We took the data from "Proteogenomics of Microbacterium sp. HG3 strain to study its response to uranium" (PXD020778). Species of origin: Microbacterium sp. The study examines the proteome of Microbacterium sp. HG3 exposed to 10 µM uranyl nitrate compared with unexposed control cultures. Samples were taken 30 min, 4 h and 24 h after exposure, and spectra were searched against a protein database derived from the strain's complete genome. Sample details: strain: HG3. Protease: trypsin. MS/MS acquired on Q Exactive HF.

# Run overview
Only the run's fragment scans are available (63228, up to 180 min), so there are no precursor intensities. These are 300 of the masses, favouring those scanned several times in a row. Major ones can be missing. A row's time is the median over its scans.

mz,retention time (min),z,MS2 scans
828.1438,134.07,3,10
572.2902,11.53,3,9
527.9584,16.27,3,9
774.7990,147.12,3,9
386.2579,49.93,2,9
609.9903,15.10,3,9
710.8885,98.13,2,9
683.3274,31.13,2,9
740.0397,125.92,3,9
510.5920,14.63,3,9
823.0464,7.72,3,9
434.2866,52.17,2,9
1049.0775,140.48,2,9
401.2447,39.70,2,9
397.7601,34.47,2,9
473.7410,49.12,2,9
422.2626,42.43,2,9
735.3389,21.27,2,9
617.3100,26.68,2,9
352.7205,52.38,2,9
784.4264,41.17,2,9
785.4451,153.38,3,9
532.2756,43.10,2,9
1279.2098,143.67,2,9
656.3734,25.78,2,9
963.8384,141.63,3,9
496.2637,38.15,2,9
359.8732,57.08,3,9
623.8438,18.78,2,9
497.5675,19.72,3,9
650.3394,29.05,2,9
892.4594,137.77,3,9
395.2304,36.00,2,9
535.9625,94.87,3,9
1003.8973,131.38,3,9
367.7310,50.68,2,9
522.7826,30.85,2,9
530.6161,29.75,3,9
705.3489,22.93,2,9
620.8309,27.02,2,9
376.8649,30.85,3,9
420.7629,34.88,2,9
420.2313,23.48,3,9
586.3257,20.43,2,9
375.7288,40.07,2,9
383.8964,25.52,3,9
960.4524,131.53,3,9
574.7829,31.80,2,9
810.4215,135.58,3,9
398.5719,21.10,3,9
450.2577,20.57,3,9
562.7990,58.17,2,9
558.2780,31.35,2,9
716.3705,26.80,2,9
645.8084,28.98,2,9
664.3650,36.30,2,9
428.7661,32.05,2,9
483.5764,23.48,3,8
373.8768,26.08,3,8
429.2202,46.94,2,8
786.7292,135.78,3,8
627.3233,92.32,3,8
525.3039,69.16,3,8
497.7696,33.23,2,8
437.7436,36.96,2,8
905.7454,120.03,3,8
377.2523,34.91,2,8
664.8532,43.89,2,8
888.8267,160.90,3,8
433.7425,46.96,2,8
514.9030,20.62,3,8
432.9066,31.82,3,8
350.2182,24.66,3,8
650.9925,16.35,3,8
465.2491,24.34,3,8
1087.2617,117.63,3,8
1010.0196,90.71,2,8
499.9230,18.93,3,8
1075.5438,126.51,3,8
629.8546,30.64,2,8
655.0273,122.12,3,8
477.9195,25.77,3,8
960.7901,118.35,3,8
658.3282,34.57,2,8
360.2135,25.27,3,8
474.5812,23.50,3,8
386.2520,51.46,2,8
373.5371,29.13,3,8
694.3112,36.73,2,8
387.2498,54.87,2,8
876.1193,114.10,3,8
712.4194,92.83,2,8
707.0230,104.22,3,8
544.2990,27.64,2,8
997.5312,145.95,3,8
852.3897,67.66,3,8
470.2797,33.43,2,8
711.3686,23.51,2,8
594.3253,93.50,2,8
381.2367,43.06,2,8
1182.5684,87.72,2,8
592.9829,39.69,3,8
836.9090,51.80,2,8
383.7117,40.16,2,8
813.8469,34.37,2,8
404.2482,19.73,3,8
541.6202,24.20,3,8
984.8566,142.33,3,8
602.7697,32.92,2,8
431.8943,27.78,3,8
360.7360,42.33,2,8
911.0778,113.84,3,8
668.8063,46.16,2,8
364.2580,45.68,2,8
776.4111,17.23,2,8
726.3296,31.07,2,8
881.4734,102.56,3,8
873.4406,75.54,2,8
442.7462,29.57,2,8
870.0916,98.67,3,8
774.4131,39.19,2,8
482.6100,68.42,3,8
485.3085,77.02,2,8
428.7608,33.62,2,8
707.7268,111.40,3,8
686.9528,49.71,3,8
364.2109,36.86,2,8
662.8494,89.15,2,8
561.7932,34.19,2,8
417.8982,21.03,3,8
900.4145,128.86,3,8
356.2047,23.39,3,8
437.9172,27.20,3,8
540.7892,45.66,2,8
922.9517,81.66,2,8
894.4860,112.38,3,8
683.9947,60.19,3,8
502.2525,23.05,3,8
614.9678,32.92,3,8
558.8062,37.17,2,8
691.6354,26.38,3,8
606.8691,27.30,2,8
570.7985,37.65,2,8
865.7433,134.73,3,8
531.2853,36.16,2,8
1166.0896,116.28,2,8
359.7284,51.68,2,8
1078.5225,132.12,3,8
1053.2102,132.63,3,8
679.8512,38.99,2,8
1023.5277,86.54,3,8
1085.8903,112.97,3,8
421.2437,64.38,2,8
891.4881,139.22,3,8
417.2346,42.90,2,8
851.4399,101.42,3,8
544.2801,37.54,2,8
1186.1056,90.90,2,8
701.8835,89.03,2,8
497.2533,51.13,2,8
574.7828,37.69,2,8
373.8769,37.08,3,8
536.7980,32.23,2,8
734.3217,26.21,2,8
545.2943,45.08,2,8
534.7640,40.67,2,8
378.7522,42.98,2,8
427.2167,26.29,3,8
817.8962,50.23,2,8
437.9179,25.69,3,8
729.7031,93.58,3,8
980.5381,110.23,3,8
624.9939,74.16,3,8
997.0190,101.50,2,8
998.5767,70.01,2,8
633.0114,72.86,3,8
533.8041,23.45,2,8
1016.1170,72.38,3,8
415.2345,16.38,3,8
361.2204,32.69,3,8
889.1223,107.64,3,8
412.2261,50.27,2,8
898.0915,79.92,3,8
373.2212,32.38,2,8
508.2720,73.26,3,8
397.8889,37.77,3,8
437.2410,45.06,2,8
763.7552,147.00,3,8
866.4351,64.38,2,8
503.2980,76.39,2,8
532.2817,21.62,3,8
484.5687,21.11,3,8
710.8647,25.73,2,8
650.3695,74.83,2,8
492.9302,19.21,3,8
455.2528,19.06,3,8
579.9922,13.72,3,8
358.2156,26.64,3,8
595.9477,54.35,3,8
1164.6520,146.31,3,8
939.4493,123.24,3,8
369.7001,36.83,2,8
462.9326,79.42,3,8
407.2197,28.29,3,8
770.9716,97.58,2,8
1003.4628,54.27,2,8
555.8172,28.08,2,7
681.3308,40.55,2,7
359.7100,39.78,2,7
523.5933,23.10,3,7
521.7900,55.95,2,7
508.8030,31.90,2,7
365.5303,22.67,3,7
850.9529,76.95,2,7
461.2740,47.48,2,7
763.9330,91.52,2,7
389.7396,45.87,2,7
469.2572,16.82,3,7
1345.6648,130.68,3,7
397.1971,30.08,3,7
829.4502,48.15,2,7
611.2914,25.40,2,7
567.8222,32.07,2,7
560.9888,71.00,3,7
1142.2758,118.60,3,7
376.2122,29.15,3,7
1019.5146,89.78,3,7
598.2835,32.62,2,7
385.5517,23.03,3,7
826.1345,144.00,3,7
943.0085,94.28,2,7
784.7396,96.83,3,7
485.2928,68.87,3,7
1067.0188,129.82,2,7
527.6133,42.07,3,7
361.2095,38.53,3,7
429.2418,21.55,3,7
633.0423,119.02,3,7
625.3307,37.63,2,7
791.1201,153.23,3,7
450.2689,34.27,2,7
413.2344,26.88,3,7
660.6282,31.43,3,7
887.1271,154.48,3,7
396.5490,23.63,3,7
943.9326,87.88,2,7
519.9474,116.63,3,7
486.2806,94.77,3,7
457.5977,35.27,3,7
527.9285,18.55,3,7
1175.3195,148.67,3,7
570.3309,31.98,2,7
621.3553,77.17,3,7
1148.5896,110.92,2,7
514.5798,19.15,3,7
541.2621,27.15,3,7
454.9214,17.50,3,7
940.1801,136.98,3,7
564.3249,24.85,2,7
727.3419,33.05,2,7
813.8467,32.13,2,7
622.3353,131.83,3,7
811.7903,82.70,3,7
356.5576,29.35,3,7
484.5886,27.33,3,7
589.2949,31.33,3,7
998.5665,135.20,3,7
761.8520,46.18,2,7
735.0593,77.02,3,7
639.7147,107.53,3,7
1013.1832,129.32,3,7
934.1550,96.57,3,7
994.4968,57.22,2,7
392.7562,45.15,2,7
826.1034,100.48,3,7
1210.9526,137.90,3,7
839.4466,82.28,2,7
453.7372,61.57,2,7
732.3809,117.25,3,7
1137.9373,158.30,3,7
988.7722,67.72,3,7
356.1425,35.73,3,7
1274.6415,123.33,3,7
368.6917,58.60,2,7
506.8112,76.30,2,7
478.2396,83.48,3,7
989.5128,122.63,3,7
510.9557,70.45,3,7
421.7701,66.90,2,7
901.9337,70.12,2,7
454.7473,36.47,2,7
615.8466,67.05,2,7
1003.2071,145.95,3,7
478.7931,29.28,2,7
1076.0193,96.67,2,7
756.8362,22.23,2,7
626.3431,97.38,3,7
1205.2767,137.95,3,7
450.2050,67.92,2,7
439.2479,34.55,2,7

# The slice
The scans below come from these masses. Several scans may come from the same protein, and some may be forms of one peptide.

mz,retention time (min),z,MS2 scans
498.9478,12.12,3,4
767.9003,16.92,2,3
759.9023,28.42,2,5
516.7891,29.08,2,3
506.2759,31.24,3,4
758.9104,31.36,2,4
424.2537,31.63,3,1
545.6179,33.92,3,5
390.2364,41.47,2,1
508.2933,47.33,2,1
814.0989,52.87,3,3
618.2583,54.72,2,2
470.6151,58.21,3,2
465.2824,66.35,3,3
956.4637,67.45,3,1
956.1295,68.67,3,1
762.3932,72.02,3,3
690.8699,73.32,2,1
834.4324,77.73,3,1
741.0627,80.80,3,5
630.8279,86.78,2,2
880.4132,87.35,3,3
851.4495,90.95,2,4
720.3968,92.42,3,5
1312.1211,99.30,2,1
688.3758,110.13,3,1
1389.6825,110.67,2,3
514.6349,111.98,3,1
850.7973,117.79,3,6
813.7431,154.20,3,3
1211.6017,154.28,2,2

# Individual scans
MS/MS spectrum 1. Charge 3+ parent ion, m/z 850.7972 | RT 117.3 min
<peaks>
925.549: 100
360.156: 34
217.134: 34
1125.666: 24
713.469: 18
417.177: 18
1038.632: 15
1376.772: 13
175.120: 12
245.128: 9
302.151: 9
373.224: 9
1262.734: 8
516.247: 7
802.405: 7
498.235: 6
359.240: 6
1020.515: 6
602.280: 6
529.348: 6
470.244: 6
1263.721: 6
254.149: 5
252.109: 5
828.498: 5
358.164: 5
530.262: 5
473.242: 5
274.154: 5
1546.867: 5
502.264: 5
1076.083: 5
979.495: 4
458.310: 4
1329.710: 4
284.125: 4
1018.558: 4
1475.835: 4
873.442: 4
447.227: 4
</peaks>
Match: VGPFDLEFVAVNHSIPDALAVAIR
Probability correct: 99%
Not ruled out: n/a
Source protein: Ribonuclease J (NMQ05_10300, A0ACD4B1R2, Microbacterium maritypicum)
Peak identities: {"y1": 175.120, "internal PF-CO": 217.134, "internal PF": 245.128, "internal NH": 252.109, "b3": 254.149, "internal PDA": 284.125, "internal GPF": 302.151, "internal DLE": 358.164, "y3": 359.240, "internal PFD": 360.156, "internal GPFD": 417.177, "internal EFVA": 447.227, "y4": 458.310, "internal PFDL": 473.242, "b5-H2O": 498.235, "b5": 516.247, "y5": 529.348, "internal PFDLE": 602.280, "y7": 713.469, "y8": 828.498, "y9": 925.549, "y10": 1038.632, "y11": 1125.666, "y12": 1262.734, "y13": 1376.772, "y14": 1475.835, "y15": 1546.867}

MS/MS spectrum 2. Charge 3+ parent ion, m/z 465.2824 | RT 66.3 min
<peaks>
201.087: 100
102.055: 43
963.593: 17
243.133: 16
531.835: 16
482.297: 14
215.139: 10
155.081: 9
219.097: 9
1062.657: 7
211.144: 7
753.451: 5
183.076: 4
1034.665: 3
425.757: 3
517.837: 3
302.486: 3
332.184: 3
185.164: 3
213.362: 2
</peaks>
Match: RRPMIVPLVIEA
Probability correct: 90%
Not ruled out: n/a
Source protein: Ribonuclease J (NMQ05_10300, A0ACD4B1R2, Microbacterium maritypicum)
Peak identities: {"immonium E": 102.055, "y2-H2O": 201.087, "internal PL": 211.144, "internal IE-CO": 215.139, "y2": 219.097, "internal IE": 243.133, "y3": 332.184, "b7++": 425.757, "b8++": 482.297, "b9++": 531.835, "b6": 753.451, "b8": 963.593, "a9": 1034.665, "b9": 1062.657}

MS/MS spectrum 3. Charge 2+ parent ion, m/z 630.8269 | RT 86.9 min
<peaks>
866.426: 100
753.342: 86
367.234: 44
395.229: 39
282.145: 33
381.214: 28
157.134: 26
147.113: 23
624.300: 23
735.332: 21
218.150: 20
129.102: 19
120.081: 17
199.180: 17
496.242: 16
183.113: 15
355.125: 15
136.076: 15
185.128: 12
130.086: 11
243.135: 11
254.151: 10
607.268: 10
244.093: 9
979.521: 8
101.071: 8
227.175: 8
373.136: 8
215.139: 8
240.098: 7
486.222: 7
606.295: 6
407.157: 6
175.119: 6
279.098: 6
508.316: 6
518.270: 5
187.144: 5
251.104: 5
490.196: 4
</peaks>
Match: [Gln->pyro-Glu]-QVALLEQDYAK
Probability correct: 99%
Not ruled out: n/a
Source protein: Translation elongation factor Ts (tsf, A0ACD4B1G6, Microbacterium maritypicum)
Peak identities: {"immonium Q": 101.071, "y1-H2O": 129.102, "y1-NH3": 130.086, "immonium Y": 136.076, "y1": 147.113, "internal AL-CO": 157.134, "a2": 183.113, "internal AL": 185.128, "internal LL-CO": 199.180, "internal LE-CO": 215.139, "y2": 218.150, "internal LL": 227.175, "internal LE": 243.135, "internal QD": 244.093, "internal DY-CO": 251.104, "a3": 254.151, "internal DY": 279.098, "b3": 282.145, "internal EQD-H2O": 355.125, "a4": 367.234, "internal EQD": 373.136, "y3": 381.214, "b4": 395.229, "internal QDY": 407.157, "internal LEQD": 486.222, "y4": 496.242, "b5": 508.316, "y5-H2O": 606.295, "y5-NH3": 607.268, "y5": 624.300, "y6-H2O": 735.332, "y6": 753.342, "y7": 866.426}

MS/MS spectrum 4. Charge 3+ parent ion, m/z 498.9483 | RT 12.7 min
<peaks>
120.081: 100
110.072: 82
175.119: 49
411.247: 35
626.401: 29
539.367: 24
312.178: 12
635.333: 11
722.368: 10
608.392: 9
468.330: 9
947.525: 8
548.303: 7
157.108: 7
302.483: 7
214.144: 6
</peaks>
Match: RVIVASFSSHVHR
Probability correct: 99%
Not ruled out: n/a
Source protein: Ribonuclease J (NMQ05_10300, A0ACD4B1R2, Microbacterium maritypicum)
Peak identities: {"immonium H": 110.072, "b2-NH3++": 120.081, "y1-H2O": 157.108, "y1": 175.119, "y2": 312.178, "y3": 411.247, "b4": 468.330, "b5": 539.367, "y4": 548.303, "b6-H2O": 608.392, "b6": 626.401, "y5": 635.333, "y6": 722.368, "b9": 947.525}

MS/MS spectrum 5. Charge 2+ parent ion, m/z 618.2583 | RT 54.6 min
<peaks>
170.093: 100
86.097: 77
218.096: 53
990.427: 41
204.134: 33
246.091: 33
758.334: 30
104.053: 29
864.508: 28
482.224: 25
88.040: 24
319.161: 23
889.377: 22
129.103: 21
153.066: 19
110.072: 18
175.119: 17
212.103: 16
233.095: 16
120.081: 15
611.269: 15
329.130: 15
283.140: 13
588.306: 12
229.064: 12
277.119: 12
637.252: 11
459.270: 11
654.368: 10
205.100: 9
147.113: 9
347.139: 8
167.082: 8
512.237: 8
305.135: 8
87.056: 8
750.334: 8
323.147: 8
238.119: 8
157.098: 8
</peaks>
Match: NMTMFEYDGK
Probability correct: 99%
Not ruled out: n/a
Source protein: Ribonuclease J (NMQ05_10300, A0ACD4B1R2, Microbacterium maritypicum)
Peak identities: {"a1": 87.056, "immonium D": 88.040, "immonium M": 104.053, "immonium F": 120.081, "y1-H2O": 129.103, "y1": 147.113, "y2": 204.134, "internal MT-CO": 205.100, "a2": 218.096, "b2-NH3": 229.064, "internal MT": 233.095, "b2": 246.091, "internal FE": 277.119, "y3": 319.161, "b3-H2O": 329.130, "b3": 347.139, "y4": 482.224, "y5": 611.269, "y6": 758.334, "y7": 889.377, "y8": 990.427}

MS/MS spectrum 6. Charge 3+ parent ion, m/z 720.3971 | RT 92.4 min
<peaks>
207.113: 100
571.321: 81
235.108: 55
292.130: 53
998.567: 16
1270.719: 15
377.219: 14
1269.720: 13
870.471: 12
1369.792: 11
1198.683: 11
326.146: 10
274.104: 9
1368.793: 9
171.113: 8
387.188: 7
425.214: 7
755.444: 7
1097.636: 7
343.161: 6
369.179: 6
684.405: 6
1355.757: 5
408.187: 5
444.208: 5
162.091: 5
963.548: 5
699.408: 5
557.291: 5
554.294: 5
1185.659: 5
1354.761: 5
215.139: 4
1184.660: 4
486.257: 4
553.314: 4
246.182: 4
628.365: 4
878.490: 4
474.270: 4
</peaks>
Match: YAGLGDTIVATVKDAIPGGNVK
Probability correct: 99%
Not ruled out: n/a
Source protein: 50S ribosomal protein L14 (rplN, A0ACD4B3V3, Microbacterium maritypicum)
Peak identities: {"internal GL": 171.113, "a2": 207.113, "internal TI": 215.139, "b2": 235.108, "y2": 246.182, "internal GDT": 274.104, "b3": 292.130, "internal PGGN": 326.146, "internal GLGD": 343.161, "internal LGDT": 387.188, "internal PGGNV": 425.214, "y5": 474.270, "y6-NH3": 554.294, "y6": 571.321, "y7": 684.405, "y8": 755.444, "y9": 870.471, "y10": 998.567, "y11": 1097.636, "y12": 1198.683, "y13": 1269.720, "y13 M+1": 1270.719, "y14": 1368.793, "y14 M+1": 1369.792}

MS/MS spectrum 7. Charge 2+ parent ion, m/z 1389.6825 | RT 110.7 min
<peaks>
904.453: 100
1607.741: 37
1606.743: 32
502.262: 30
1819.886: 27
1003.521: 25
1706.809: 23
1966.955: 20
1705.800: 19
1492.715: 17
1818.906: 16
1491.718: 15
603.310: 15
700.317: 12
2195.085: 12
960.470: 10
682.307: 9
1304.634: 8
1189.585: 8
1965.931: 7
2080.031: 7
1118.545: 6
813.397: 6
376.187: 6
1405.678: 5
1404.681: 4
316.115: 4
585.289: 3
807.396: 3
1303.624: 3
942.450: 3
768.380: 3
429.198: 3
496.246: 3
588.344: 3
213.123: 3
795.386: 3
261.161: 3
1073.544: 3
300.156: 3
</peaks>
Match: LGEEGVDLFLVDSTNADVPGFTPTER
Probability correct: 99%
Not ruled out: n/a
Source protein: Ribonuclease J (NMQ05_10300, A0ACD4B1R2, Microbacterium maritypicum)
Peak identities: {"internal LF": 261.161, "b3": 300.156, "internal GEE": 316.115, "internal DLF": 376.187, "b4": 429.198, "y4": 502.262, "b6": 585.289, "y5": 603.310, "b7-H2O": 682.307, "b7": 700.317, "b8-H2O": 795.386, "y7": 807.396, "b8": 813.397, "y8": 904.453, "b9-H2O": 942.450, "b9": 960.470, "y9": 1003.521, "b10": 1073.544, "y10": 1118.545, "y11": 1189.585, "y12": 1303.624, "y24++": 1304.634, "y13": 1404.681, "y13 M+1": 1405.678, "y14": 1491.718, "y14 M+1": 1492.715, "y15": 1606.743, "y15 M+1": 1607.741, "y16": 1705.800, "y16 M+1": 1706.809, "y17": 1818.906, "y18": 1965.931}

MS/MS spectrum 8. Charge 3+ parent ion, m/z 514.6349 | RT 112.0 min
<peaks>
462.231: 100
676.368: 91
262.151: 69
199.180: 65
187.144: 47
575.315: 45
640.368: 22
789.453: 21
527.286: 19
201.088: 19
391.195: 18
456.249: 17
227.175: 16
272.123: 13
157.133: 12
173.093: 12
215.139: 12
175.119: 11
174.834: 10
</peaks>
Match: LLAEAAALLTLAESR
Probability correct: 99%
Not ruled out: n/a
Peak identities: {"internal AE-CO": 173.093, "y1": 175.119, "internal LT-CO": 187.144, "a2": 199.180, "internal AE": 201.088, "internal LT": 215.139, "b2": 227.175, "y2": 262.151, "internal AEA": 272.123, "y3": 391.195, "y4": 462.231, "y5": 575.315, "b7": 640.368, "y6": 676.368, "y7": 789.453}

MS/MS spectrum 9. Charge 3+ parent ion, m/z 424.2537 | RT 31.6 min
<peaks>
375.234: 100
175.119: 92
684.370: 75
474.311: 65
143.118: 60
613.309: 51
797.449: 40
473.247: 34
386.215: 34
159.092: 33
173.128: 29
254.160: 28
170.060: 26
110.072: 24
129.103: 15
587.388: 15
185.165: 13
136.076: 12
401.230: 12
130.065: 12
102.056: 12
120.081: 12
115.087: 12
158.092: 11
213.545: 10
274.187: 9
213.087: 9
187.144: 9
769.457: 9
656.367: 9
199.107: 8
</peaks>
Match: VLRDAELVTVR
Probability correct: 99%
Not ruled out: n/a
Source protein: HTH arsR-type domain-containing protein (MLI01_20810, A0A4Y4B6D7, Microbacterium maritypicum)
Peak identities: {"immonium E": 102.056, "y1-NH3": 158.092, "y1": 175.119, "a2": 185.165, "y2": 274.187, "y3": 375.234, "y5": 587.388, "b6": 684.370, "y7-H2O": 769.457, "b7": 797.449}
Likely co-fragmented peptide: RPFPDLASPNR (3+, m/z 423.89): b2 254.160, y3 386.215, b3 401.230, y4 473.247, b5 613.309

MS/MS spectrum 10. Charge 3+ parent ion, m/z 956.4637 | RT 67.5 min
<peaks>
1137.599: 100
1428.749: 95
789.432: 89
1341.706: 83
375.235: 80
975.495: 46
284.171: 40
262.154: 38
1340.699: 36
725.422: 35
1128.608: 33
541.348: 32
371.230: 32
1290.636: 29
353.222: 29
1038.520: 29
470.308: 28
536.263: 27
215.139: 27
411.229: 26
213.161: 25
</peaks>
Match: ARDLPDEQIVYMSTGSQGEPM[Oxidation]AVLSR at M+1
Probability correct: 60%
Not ruled out: n/a
Source protein: Ribonuclease J (NMQ05_10300, A0ACD4B1R2, Microbacterium maritypicum), if the peptide is right
Peak identities: {"y2": 262.154, "internal AVLS": 371.230, "y3": 375.235, "y7": 789.432, "y9": 975.495, "b9": 1038.520, "b10": 1137.599}

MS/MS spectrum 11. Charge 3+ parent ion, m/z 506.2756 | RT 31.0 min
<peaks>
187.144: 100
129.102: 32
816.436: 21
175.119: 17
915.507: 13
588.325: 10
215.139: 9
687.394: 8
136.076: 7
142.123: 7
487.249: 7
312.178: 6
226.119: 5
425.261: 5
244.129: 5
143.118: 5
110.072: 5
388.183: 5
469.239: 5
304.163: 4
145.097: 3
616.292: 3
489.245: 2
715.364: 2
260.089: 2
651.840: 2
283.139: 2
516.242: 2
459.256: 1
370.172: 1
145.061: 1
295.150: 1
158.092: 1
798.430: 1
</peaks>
Match: TISGDKVEVYLHR
Probability correct: 99%
Not ruled out: n/a
Source protein: Translation elongation factor Ts (tsf, A0ACD4B1G6, Microbacterium maritypicum)
Peak identities: {"immonium H": 110.072, "immonium Y": 136.076, "internal SG": 145.061, "y1-NH3": 158.092, "y1": 175.119, "a2": 187.144, "b2": 215.139, "internal DK": 244.129, "internal SGD": 260.089, "y2-NH3": 295.150, "y2": 312.178, "internal SGDK": 388.183, "y3": 425.261, "y4": 588.325, "y11++": 651.840, "y5": 687.394, "y6-H2O": 798.430, "y6": 816.436, "y7": 915.507}

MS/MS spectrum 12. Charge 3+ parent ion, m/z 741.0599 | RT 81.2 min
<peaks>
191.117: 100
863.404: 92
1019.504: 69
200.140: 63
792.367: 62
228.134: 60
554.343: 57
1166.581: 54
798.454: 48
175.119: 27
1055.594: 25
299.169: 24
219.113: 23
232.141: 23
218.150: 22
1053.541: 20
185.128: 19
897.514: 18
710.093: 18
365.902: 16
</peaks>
Match: RIAAAAPFVSAFGVATEC[Carbamidomethyl]GIGR
Probability correct: 90%
Not ruled out: n/a
Peak identities: {"y1": 175.119, "internal IA": 185.128, "internal AF-CO": 191.117, "internal AF": 219.113, "internal GVA": 228.134, "y2": 232.141, "b6": 554.343, "y7": 792.367, "b8": 798.454, "y8": 863.404, "b9": 897.514, "y10": 1019.504, "b11": 1055.594, "y11": 1166.581}

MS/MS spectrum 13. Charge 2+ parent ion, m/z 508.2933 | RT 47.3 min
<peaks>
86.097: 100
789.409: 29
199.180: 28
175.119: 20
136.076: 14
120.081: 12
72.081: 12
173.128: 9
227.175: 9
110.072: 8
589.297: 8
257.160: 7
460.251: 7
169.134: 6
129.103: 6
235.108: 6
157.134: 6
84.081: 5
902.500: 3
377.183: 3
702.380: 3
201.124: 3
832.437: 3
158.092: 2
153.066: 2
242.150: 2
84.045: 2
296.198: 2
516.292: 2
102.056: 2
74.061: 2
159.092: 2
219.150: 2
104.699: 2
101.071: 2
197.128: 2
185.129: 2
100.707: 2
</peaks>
Match: ILSIEGVER
Probability correct: 99%
Not ruled out: n/a
Source protein: Lrp/AsnC family transcriptional regulator (NMQ05_09290, A0ACD4B146, Microbacterium maritypicum)
Peak identities: {"immonium V": 72.081, "immonium E-H2O": 84.045, "immonium L/I": 86.097, "immonium E": 102.056, "y1-NH3": 158.092, "internal LS-CO": 173.128, "y1": 175.119, "a2": 199.180, "internal LS": 201.124, "b2": 227.175, "b3-H2O": 296.198, "y4": 460.251, "y5": 589.297, "y6": 702.380, "y7": 789.409, "y8": 902.500}

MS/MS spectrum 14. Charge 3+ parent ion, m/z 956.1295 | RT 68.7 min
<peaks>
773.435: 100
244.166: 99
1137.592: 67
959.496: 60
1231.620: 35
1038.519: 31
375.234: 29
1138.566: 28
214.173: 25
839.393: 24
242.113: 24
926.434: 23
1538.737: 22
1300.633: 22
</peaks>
Match: ARDLPDEQIVYM[Oxidation]STGSQGEPMAVLSR
Probability correct: 90%
Not ruled out: n/a
Source protein: Ribonuclease J (NMQ05_10300, A0ACD4B1R2, Microbacterium maritypicum)
Peak identities: {"y3": 375.234, "y7": 773.435, "y9": 959.496, "b9": 1038.519, "b10": 1137.592, "y12": 1231.620, "b11": 1300.633}

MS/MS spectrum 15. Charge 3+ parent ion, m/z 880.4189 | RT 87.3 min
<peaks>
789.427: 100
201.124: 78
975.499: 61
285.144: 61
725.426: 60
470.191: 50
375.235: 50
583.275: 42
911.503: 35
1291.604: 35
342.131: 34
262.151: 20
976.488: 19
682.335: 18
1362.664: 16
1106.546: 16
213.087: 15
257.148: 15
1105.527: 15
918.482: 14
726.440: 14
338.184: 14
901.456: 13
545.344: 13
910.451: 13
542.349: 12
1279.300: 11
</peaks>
Match: DLPDEQIVYMSTGSQGEPM[Oxidation]AVLSR
Probability correct: 90%
Not ruled out: n/a
Source protein: Ribonuclease J (NMQ05_10300, A0ACD4B1R2, Microbacterium maritypicum)
Peak identities: {"a2": 201.124, "internal PD": 213.087, "y2": 262.151, "y6-NH3++": 338.184, "internal PDE": 342.131, "y3": 375.235, "internal PDEQ": 470.191, "y5": 545.344, "internal PDEQI": 583.275, "y7": 789.427, "y8-NH3": 901.456, "b8": 910.451, "y9-CH4SO": 911.503, "y8": 918.482, "y9": 975.499, "b11": 1291.604}

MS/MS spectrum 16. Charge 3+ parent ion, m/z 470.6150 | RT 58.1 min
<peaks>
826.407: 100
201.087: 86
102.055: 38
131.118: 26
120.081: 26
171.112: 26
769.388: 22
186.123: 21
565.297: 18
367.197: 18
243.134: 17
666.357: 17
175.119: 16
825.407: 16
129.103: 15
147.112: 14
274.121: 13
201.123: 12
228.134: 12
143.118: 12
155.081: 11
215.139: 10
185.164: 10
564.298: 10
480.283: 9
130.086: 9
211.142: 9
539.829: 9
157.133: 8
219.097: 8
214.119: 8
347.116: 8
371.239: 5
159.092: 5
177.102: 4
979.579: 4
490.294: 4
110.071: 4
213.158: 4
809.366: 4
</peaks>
Compared with scan 2, this peptide measures about 16.00 Da heavier. Recurring here: scan 2's y2. Moved by the same mass, divided by the ion's charge: scan 2's b8 to 979.579, b8++ to 490.294, b9++ to 539.829.
Match: RRPM[Oxidation]IVPLVIEA
Probability correct: 90%
Not ruled out: n/a
Source protein: Ribonuclease J (NMQ05_10300, A0ACD4B1R2, Microbacterium maritypicum)
Peak identities: {"immonium E": 102.055, "y2-H2O": 201.087, "y2": 219.097, "b8++": 490.294, "b9++": 539.829, "b8": 979.579}

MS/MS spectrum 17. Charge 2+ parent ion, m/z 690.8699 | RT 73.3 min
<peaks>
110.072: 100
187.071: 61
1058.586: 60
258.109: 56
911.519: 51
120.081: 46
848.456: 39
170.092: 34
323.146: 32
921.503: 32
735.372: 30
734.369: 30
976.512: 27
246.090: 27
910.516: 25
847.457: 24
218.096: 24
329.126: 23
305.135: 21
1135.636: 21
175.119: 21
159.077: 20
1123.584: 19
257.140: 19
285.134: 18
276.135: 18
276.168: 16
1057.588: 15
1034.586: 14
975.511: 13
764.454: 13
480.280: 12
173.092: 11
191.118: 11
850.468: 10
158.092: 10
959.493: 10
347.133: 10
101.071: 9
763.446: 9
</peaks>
Match: NMTIAEQLGYLK
Probability correct: 90%
Not ruled out: n/a
Source protein: Ribonuclease J (NMQ05_10300, A0ACD4B1R2, Microbacterium maritypicum)
Peak identities: {"immonium Q": 101.071, "a2": 218.096, "b2": 246.090, "b3-H2O": 329.126, "y4": 480.280, "y7": 850.468, "y8": 921.503, "y9": 1034.586, "y10": 1135.636}
Likely co-fragmented peptide: DAAFQLSELETR (2+, m/z 690.34): y1 175.119, b2 187.071, b3 258.109, y2 276.168, y6 734.369, y7 847.457, y8 975.511

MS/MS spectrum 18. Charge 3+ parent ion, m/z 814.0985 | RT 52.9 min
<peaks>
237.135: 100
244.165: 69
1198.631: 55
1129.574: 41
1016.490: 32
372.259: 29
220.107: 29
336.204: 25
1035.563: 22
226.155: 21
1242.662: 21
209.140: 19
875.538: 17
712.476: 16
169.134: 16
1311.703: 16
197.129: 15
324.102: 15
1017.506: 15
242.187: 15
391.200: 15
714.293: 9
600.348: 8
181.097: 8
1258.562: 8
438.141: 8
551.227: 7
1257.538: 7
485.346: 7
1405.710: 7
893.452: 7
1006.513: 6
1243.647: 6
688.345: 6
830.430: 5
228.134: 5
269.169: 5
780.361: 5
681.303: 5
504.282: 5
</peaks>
Match: VHVSGHAAAGELIYC[Carbamidomethyl]YNILKPK
Probability correct: 75%
Not ruled out: VHVSGHAAAGELLYC[Carbamidomethyl]YNILKPK - 25%
The I/L forms fit the peaks equally well.
Source protein: Ribonuclease J (NMQ05_10300, A0ACD4B1R2, Microbacterium maritypicum)
Peak identities (first sequence): {"a2": 209.140, "y2-H2O": 226.155, "internal NI": 228.134, "b2": 237.135, "internal LK": 242.187, "y2": 244.165, "internal YC[Carbamidomethyl]": 324.102, "b3": 336.204, "y3": 372.259, "internal YNI": 391.200, "internal C[Carbamidomethyl]YN": 438.141, "y4": 485.346, "internal YNIL": 504.282, "internal C[Carbamidomethyl]YNI": 551.227, "b7": 688.345, "y6": 712.476, "b9": 830.430, "y7": 875.538, "b11": 1016.490, "y8": 1035.563, "b12": 1129.574, "y9": 1198.631, "b13": 1242.662, "y10": 1311.703, "b14": 1405.710}

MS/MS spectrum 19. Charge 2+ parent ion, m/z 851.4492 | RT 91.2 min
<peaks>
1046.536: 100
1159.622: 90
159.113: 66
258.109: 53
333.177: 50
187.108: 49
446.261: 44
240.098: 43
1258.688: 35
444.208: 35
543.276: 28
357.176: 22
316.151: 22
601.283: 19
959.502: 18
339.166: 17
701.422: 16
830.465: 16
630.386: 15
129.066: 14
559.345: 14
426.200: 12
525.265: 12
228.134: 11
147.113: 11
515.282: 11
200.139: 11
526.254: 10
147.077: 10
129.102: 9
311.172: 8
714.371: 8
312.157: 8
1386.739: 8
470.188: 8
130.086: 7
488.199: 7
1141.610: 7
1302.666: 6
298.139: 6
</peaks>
Match: SVEQVISEEAAIIGEK
Probability correct: 99%
Not ruled out: n/a
Source protein: Translation elongation factor Ts (tsf, A0ACD4B1G6, Microbacterium maritypicum)
Peak identities: {"y1-H2O": 129.102, "y1-NH3": 130.086, "y1": 147.113, "a2": 159.113, "b2": 187.108, "internal QV-CO": 200.139, "internal QV": 228.134, "internal EQ-H2O": 240.098, "internal EQ": 258.109, "b3-H2O": 298.139, "b3": 316.151, "y3": 333.177, "internal VEQ-H2O": 339.166, "internal VEQ": 357.176, "b4-H2O": 426.200, "b4": 444.208, "y4": 446.261, "a5": 515.282, "b5-H2O": 525.265, "b5-NH3": 526.254, "b5": 543.276, "y5": 559.345, "y6": 630.386, "y7": 701.422, "y8": 830.465, "y9": 959.502, "y10": 1046.536, "y11-H2O": 1141.610, "y11": 1159.622, "y12": 1258.688, "y13": 1386.739}

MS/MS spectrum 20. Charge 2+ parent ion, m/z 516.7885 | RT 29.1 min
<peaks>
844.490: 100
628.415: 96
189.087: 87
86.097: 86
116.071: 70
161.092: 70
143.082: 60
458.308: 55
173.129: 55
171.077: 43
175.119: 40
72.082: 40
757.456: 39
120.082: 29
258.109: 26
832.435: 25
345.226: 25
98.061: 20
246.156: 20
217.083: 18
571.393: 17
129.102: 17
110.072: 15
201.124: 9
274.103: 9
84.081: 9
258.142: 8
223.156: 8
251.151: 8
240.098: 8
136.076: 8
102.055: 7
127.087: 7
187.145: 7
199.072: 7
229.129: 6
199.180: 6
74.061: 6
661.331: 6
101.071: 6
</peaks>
Match: STSEGLIVAR
Probability correct: 99%
Not ruled out: n/a
Source protein: Translation elongation factor Ts (tsf, A0ACD4B1G6, Microbacterium maritypicum)
Peak identities: {"immonium V": 72.082, "immonium T": 74.061, "immonium L/I": 86.097, "immonium E": 102.055, "a2": 161.092, "b2-H2O": 171.077, "y1": 175.119, "b2": 189.087, "internal SE-H2O": 199.072, "internal SE": 217.083, "y2-NH3": 229.129, "y2": 246.156, "b3-H2O": 258.109, "internal SEG": 274.103, "y3": 345.226, "y4": 458.308, "y5": 571.393, "y6": 628.415, "y7": 757.456, "y8": 844.490}

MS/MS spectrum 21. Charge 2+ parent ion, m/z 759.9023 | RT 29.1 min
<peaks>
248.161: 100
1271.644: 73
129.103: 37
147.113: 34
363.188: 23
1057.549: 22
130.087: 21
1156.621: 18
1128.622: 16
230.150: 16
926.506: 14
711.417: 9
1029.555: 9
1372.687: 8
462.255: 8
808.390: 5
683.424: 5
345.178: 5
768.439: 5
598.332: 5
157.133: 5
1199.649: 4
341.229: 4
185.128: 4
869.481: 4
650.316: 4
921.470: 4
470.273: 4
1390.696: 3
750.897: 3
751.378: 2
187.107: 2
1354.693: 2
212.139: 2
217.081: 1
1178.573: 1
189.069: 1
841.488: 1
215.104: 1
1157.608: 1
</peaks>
Match: ALREQLGTGMVDTK
Probability correct: 99%
Not ruled out: n/a
Source protein: Translation elongation factor Ts (tsf, A0ACD4B1G6, Microbacterium maritypicum)
Peak identities: {"y1-H2O": 129.103, "y1-NH3": 130.087, "y1": 147.113, "a2": 157.133, "b2": 185.128, "internal VD-CO": 187.107, "internal GM": 189.069, "internal VD": 215.104, "internal DT": 217.081, "y2-H2O": 230.150, "y2": 248.161, "b3": 341.229, "y3-H2O": 345.178, "y3": 363.188, "y4": 462.255, "b4": 470.273, "b5": 598.332, "y6": 650.316, "a6": 683.424, "b6": 711.417, "prec-H2O++": 750.897, "b7": 768.439, "y8": 808.390, "a8": 841.488, "b8": 869.481, "y9": 921.470, "b9": 926.506, "a10": 1029.555, "b10": 1057.549, "a11": 1128.622, "b11": 1156.621, "y11": 1178.573, "b12": 1271.644, "b13-H2O": 1354.693, "b13": 1372.687}

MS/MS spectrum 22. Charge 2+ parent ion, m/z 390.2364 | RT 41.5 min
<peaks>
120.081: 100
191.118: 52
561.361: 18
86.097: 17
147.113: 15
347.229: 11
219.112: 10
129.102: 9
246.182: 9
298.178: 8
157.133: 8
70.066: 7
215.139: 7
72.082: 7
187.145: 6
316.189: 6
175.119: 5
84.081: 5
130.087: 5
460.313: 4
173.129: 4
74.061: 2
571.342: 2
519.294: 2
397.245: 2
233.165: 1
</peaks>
Match: AFTLTVK
Probability correct: 99%
Not ruled out: n/a
Source protein: Ribonuclease J (NMQ05_10300, A0ACD4B1R2, Microbacterium maritypicum)
Peak identities: {"immonium V": 72.082, "immonium T": 74.061, "immonium K-NH3": 84.081, "immonium L/I": 86.097, "immonium F": 120.081, "y1-H2O": 129.102, "y1-NH3": 130.087, "y1": 147.113, "internal TL-CO": 187.145, "a2": 191.118, "internal TL": 215.139, "b2": 219.112, "y2": 246.182, "internal TLT-H2O": 298.178, "internal TLT": 316.189, "y3": 347.229, "y4": 460.313, "y5": 561.361}

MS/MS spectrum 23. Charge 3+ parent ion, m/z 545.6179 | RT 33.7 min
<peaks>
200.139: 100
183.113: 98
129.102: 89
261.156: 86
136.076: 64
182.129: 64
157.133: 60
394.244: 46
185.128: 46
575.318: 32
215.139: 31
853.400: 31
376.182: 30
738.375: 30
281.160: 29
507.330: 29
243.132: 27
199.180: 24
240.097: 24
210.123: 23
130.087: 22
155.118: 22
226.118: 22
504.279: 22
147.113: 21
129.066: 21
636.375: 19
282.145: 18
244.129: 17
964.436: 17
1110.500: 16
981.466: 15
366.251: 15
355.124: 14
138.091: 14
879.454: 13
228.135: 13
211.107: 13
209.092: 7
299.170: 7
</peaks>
Match: QVALLEQDYAKDNK
Probability correct: 99%
Not ruled out: n/a
Source protein: Translation elongation factor Ts (tsf, A0ACD4B1G6, Microbacterium maritypicum)
Peak identities: {"y1-H2O": 129.102, "y1-NH3": 130.087, "immonium Y": 136.076, "y1": 147.113, "internal AL-CO": 157.133, "internal AL": 185.128, "a2": 200.139, "b2-H2O": 210.123, "b2-NH3": 211.107, "internal LE-CO": 215.139, "b2": 228.135, "internal LE": 243.132, "y2-NH3": 244.129, "y2": 261.156, "b3-H2O": 281.160, "b3-NH3": 282.145, "b3": 299.170, "y3": 376.182, "b4-H2O": 394.244, "y4": 504.279, "b5-H2O": 507.330, "y5": 575.318, "b6-H2O": 636.375, "y6": 738.375, "y7": 853.400, "b8-H2O": 879.454, "y8-NH3": 964.436, "y8": 981.466, "y9": 1110.500}

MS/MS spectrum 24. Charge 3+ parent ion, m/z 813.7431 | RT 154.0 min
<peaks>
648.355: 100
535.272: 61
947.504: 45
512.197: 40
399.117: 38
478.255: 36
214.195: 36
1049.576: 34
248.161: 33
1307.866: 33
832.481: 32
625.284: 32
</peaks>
Match: EGDDLLATLEVSM[Oxidation]TDAILGTETK at M+1
Probability correct: 90%
Not ruled out: n/a
Peak identities: {"y2": 248.161, "b4-H2O": 399.117, "y4": 478.255, "b5-H2O": 512.197, "y5": 535.272, "b6-H2O": 625.284, "y6": 648.355, "y8": 832.481, "y9": 947.504}

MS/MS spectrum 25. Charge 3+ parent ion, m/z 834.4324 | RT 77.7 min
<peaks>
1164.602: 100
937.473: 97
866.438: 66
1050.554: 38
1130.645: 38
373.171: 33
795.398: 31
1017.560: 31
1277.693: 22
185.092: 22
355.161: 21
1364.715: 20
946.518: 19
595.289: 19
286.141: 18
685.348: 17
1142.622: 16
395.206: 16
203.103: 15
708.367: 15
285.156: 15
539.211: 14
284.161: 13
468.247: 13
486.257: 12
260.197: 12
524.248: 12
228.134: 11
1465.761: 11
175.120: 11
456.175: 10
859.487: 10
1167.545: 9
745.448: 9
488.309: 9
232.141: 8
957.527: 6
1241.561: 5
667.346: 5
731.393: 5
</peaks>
Match: LAQDTGVPEEN[Deamidated]TIIASNGTVIDLK at M+2
Probability correct: 80%
Not ruled out: LAQDTGVPEENTIIASNGTVIDLK at M+3 - 10%
Either deamidation, or the instrument picked a heavier isotope.
Source protein: Ribonuclease J (NMQ05_10300, A0ACD4B1R2, Microbacterium maritypicum)
Peak identities (first sequence): {"y2": 260.197, "y4": 488.309, "b7-H2O": 667.346, "b7": 685.348, "y7": 745.448, "y8": 859.487, "y9": 946.518, "y10": 1017.560, "y11": 1130.645}

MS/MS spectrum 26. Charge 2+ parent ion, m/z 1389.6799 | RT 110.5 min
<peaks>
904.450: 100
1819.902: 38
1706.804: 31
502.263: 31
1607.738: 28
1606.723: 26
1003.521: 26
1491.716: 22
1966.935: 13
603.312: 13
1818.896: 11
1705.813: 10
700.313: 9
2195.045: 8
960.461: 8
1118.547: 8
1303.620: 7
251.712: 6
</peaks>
The same precursor as scan 7 and at about the same time. Shared peaks include scan 7's y8, y9, y10, y12, y14, y15, y16 and y17.
Match: LGEEGVDLFLVDSTNADVPGFTPTER
Probability correct: 90%
Not ruled out: n/a
Source protein: Ribonuclease J (NMQ05_10300, A0ACD4B1R2, Microbacterium maritypicum)
Peak identities: {"y4": 502.263, "y5": 603.312, "b7": 700.313, "y8": 904.450, "b9": 960.461, "y9": 1003.521, "y10": 1118.547, "y12": 1303.620, "y14": 1491.716, "y15": 1606.723, "y15 M+1": 1607.738, "y16": 1705.813, "y17": 1818.896}

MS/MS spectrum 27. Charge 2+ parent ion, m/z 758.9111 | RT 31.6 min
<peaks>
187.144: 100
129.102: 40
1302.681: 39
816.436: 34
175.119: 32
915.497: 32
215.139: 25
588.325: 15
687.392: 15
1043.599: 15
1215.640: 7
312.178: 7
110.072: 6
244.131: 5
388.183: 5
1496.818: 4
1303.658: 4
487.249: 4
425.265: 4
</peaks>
Same neutral mass as scan 11, at another charge. Shared peaks include that scan's b2, y1, y2, y3, y4, y5, y6 and y7.
Match: TISGDKVEVYLHR
Probability correct: 99%
Not ruled out: n/a
Source protein: Translation elongation factor Ts (tsf, A0ACD4B1G6, Microbacterium maritypicum)
Peak identities: {"immonium H": 110.072, "y1": 175.119, "a2": 187.144, "b2": 215.139, "internal DK": 244.131, "y2": 312.178, "internal SGDK": 388.183, "y3": 425.265, "y4": 588.325, "y5": 687.392, "y6": 816.436, "y7": 915.497, "y8": 1043.599, "y10": 1215.640, "y11": 1302.681}

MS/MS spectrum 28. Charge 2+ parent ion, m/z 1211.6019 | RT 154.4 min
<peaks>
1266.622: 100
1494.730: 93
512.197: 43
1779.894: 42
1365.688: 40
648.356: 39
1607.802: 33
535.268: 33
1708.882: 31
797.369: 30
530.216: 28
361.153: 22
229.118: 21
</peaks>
Match: EGDDLLATLEVSMTDAILGTETK
Probability correct: 90%
Not ruled out: n/a
Peak identities: {"internal DL": 229.118, "b5-H2O": 512.197, "b5": 530.216, "y5": 535.268, "y6": 648.356, "b8-H2O": 797.369, "y12": 1266.622, "y13": 1365.688, "y14": 1494.730, "y15": 1607.802, "y16": 1708.882, "y17": 1779.894}

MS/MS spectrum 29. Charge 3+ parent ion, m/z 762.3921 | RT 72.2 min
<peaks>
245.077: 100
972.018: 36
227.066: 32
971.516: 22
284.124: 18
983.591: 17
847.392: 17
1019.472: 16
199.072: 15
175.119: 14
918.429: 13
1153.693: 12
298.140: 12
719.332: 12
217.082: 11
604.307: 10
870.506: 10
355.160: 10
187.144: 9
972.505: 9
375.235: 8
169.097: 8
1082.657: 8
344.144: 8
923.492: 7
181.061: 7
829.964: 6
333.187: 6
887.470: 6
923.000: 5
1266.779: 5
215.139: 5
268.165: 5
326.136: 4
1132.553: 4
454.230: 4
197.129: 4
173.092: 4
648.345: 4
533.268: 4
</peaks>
Match: EDVPADAVEKEREIVTEISR
Probability correct: 90%
Not ruled out: n/a
Source protein: Translation elongation factor Ts (tsf, A0ACD4B1G6, Microbacterium maritypicum)
Peak identities: {"internal PA": 169.097, "y1": 175.119, "internal VP": 197.129, "a2": 217.082, "b2-H2O": 227.066, "b2": 245.077, "internal VPA": 268.165, "internal PAD": 284.124, "b3-H2O": 326.136, "b3": 344.144, "internal PADA": 355.160, "y3": 375.235, "internal PADAV": 454.230, "y14++": 829.964, "y15++": 887.470, "y17++": 971.516, "y17++ M+1": 972.018}

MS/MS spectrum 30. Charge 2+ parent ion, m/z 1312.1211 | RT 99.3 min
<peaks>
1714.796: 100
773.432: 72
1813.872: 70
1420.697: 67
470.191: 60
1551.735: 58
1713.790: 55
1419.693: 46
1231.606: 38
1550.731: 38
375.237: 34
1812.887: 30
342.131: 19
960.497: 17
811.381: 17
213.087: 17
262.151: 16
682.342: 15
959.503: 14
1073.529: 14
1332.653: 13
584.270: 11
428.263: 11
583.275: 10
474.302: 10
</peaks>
Against scan 15, this peptide measures about 16.01 Da lighter. Shared peaks include scan 15's y2 and y3. Shifted by that mass: scan 15's y7 to 773.432, y9 to 959.503.
Match: DLPDEQIVYMSTGSQGEPMAVLSR
Probability correct: 90%
Not ruled out: n/a
Source protein: Ribonuclease J (NMQ05_10300, A0ACD4B1R2, Microbacterium maritypicum)
Peak identities: {"internal PD": 213.087, "y2": 262.151, "internal PDE": 342.131, "y3": 375.237, "internal PDEQ": 470.191, "y4": 474.302, "internal PDEQI": 583.275, "internal PDEQIV": 682.342, "y7": 773.432, "b7": 811.381, "y9": 959.503, "y12": 1231.606, "y13": 1332.653, "y14": 1419.693, "y14 M+1": 1420.697, "y15": 1550.731, "y15 M+1": 1551.735, "y16": 1713.790, "y16 M+1": 1714.796}

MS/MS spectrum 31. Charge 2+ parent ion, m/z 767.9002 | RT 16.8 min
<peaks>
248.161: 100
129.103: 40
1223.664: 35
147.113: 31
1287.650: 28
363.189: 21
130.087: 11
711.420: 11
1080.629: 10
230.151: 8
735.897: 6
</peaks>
Compared with scan 21, this peptide measures about 16.00 Da heavier. Recurring here: scan 21's b6, y1, y2 and y3. Moved by the same mass: scan 21's b12 to 1287.650.
Match: ALREQLGTGM[Oxidation]VDTK
Probability correct: 90%
Not ruled out: n/a
Source protein: Translation elongation factor Ts (tsf, A0ACD4B1G6, Microbacterium maritypicum)
Peak identities: {"y1-H2O": 129.103, "y1-NH3": 130.087, "y1": 147.113, "y2-H2O": 230.151, "y2": 248.161, "y3": 363.189, "b6": 711.420, "b12": 1287.650}

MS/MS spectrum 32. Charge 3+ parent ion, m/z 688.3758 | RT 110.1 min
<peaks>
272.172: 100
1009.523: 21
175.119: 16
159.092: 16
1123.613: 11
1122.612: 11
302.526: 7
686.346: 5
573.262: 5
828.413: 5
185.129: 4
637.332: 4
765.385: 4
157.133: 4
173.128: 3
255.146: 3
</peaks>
Match: PGLDRIDLELLAALADDPR
Probability correct: 90%
Not ruled out: n/a
Source protein: Lrp/AsnC family transcriptional regulator (NMQ05_09290, A0ACD4B146, Microbacterium maritypicum)
Peak identities: {"internal LA-CO": 157.133, "y1": 175.119, "internal LA": 185.129, "y2-NH3": 255.146, "y2": 272.172, "y5": 573.262, "y6": 686.346, "y8": 828.413, "b9": 1009.523, "b10": 1122.612, "b10 M+1": 1123.613}

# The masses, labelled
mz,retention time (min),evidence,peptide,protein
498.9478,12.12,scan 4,RVIVASFSSHVHR,Ribonuclease J (A0ACD4B1R2)
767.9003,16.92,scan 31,ALREQLGTGM[Oxidation]VDTK,tsf
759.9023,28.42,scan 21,ALREQLGTGMVDTK,tsf
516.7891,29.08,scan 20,STSEGLIVAR,tsf
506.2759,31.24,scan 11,TISGDKVEVYLHR,tsf
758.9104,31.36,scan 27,TISGDKVEVYLHR,tsf
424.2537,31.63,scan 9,VLRDAELVTVR,HTH arsR-type domain-containing protein (A0A4Y4B6D7)
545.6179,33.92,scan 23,QVALLEQDYAKDNK,tsf
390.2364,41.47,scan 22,AFTLTVK,Ribonuclease J (A0ACD4B1R2)
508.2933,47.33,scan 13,ILSIEGVER,Lrp/AsnC family transcriptional regulator (A0ACD4B146)
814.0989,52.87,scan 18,VHVSGHAAAGELIYC[Carbamidomethyl]YNILKPK (I or L uncertain),Ribonuclease J (A0ACD4B1R2)
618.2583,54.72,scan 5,NMTMFEYDGK,Ribonuclease J (A0ACD4B1R2)
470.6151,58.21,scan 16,RRPM[Oxidation]IVPLVIEA,Ribonuclease J (A0ACD4B1R2)
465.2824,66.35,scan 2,RRPMIVPLVIEA,Ribonuclease J (A0ACD4B1R2)
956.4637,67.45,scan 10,ARDLPDEQIVYMSTGSQGEPM[Oxidation]AVLSR at M+1 (uncertain),"Ribonuclease J (A0ACD4B1R2), if the peptide is right"
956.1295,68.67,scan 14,ARDLPDEQIVYM[Oxidation]STGSQGEPMAVLSR,Ribonuclease J (A0ACD4B1R2)
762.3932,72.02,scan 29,EDVPADAVEKEREIVTEISR,tsf
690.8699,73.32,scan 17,NMTIAEQLGYLK,Ribonuclease J (A0ACD4B1R2)
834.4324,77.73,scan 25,LAQDTGVPEEN[Deamidated]TIIASNGTVIDLK at M+2 (uncertain),Ribonuclease J (A0ACD4B1R2)
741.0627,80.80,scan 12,RIAAAAPFVSAFGVATEC[Carbamidomethyl]GIGR,-
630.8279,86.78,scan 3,[Gln->pyro-Glu]-QVALLEQDYAK,tsf
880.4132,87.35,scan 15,DLPDEQIVYMSTGSQGEPM[Oxidation]AVLSR,Ribonuclease J (A0ACD4B1R2)
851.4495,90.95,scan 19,SVEQVISEEAAIIGEK,tsf
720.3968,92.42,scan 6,YAGLGDTIVATVKDAIPGGNVK,rplN
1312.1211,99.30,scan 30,DLPDEQIVYMSTGSQGEPMAVLSR,Ribonuclease J (A0ACD4B1R2)
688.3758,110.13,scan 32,PGLDRIDLELLAALADDPR,Lrp/AsnC family transcriptional regulator (A0ACD4B146)
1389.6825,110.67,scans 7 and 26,LGEEGVDLFLVDSTNADVPGFTPTER,Ribonuclease J (A0ACD4B1R2)
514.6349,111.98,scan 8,LLAEAAALLTLAESR,-
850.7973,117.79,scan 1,VGPFDLEFVAVNHSIPDALAVAIR,Ribonuclease J (A0ACD4B1R2)
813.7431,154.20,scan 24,EGDDLLATLEVSM[Oxidation]TDAILGTETK at M+1,-
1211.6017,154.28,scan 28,EGDDLLATLEVSMTDAILGTETK,-

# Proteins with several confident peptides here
- Scans 1, 2, 4, 5, 7, 14, 15, 16, 17, 18, 22, 25, 26 and 30: 11 peptides of Ribonuclease J (NMQ05_10300, A0ACD4B1R2, Microbacterium maritypicum). These scans cover residues 30-39, 123-129, 136-159, 191-216, 232-244, 269-280, 292-317, 369-390, 408-431 and 547-558 of its 558 residues. Scan 10 may belong here too.
- Scans 3, 11, 19, 20, 21, 23, 27, 29 and 31: 7 peptides of Translation elongation factor Ts (tsf, A0ACD4B1G6, Microbacterium maritypicum). These scans cover residues 11-24, 56-65, 120-135, 143-155, 196-215 and 238-251 of its 275 residues.
- Scans 13 and 32: 2 peptides of Lrp/AsnC family transcriptional regulator (NMQ05_09290, A0ACD4B146, Microbacterium maritypicum). These scans cover residues 2-20 and 123-131 of its 157 residues.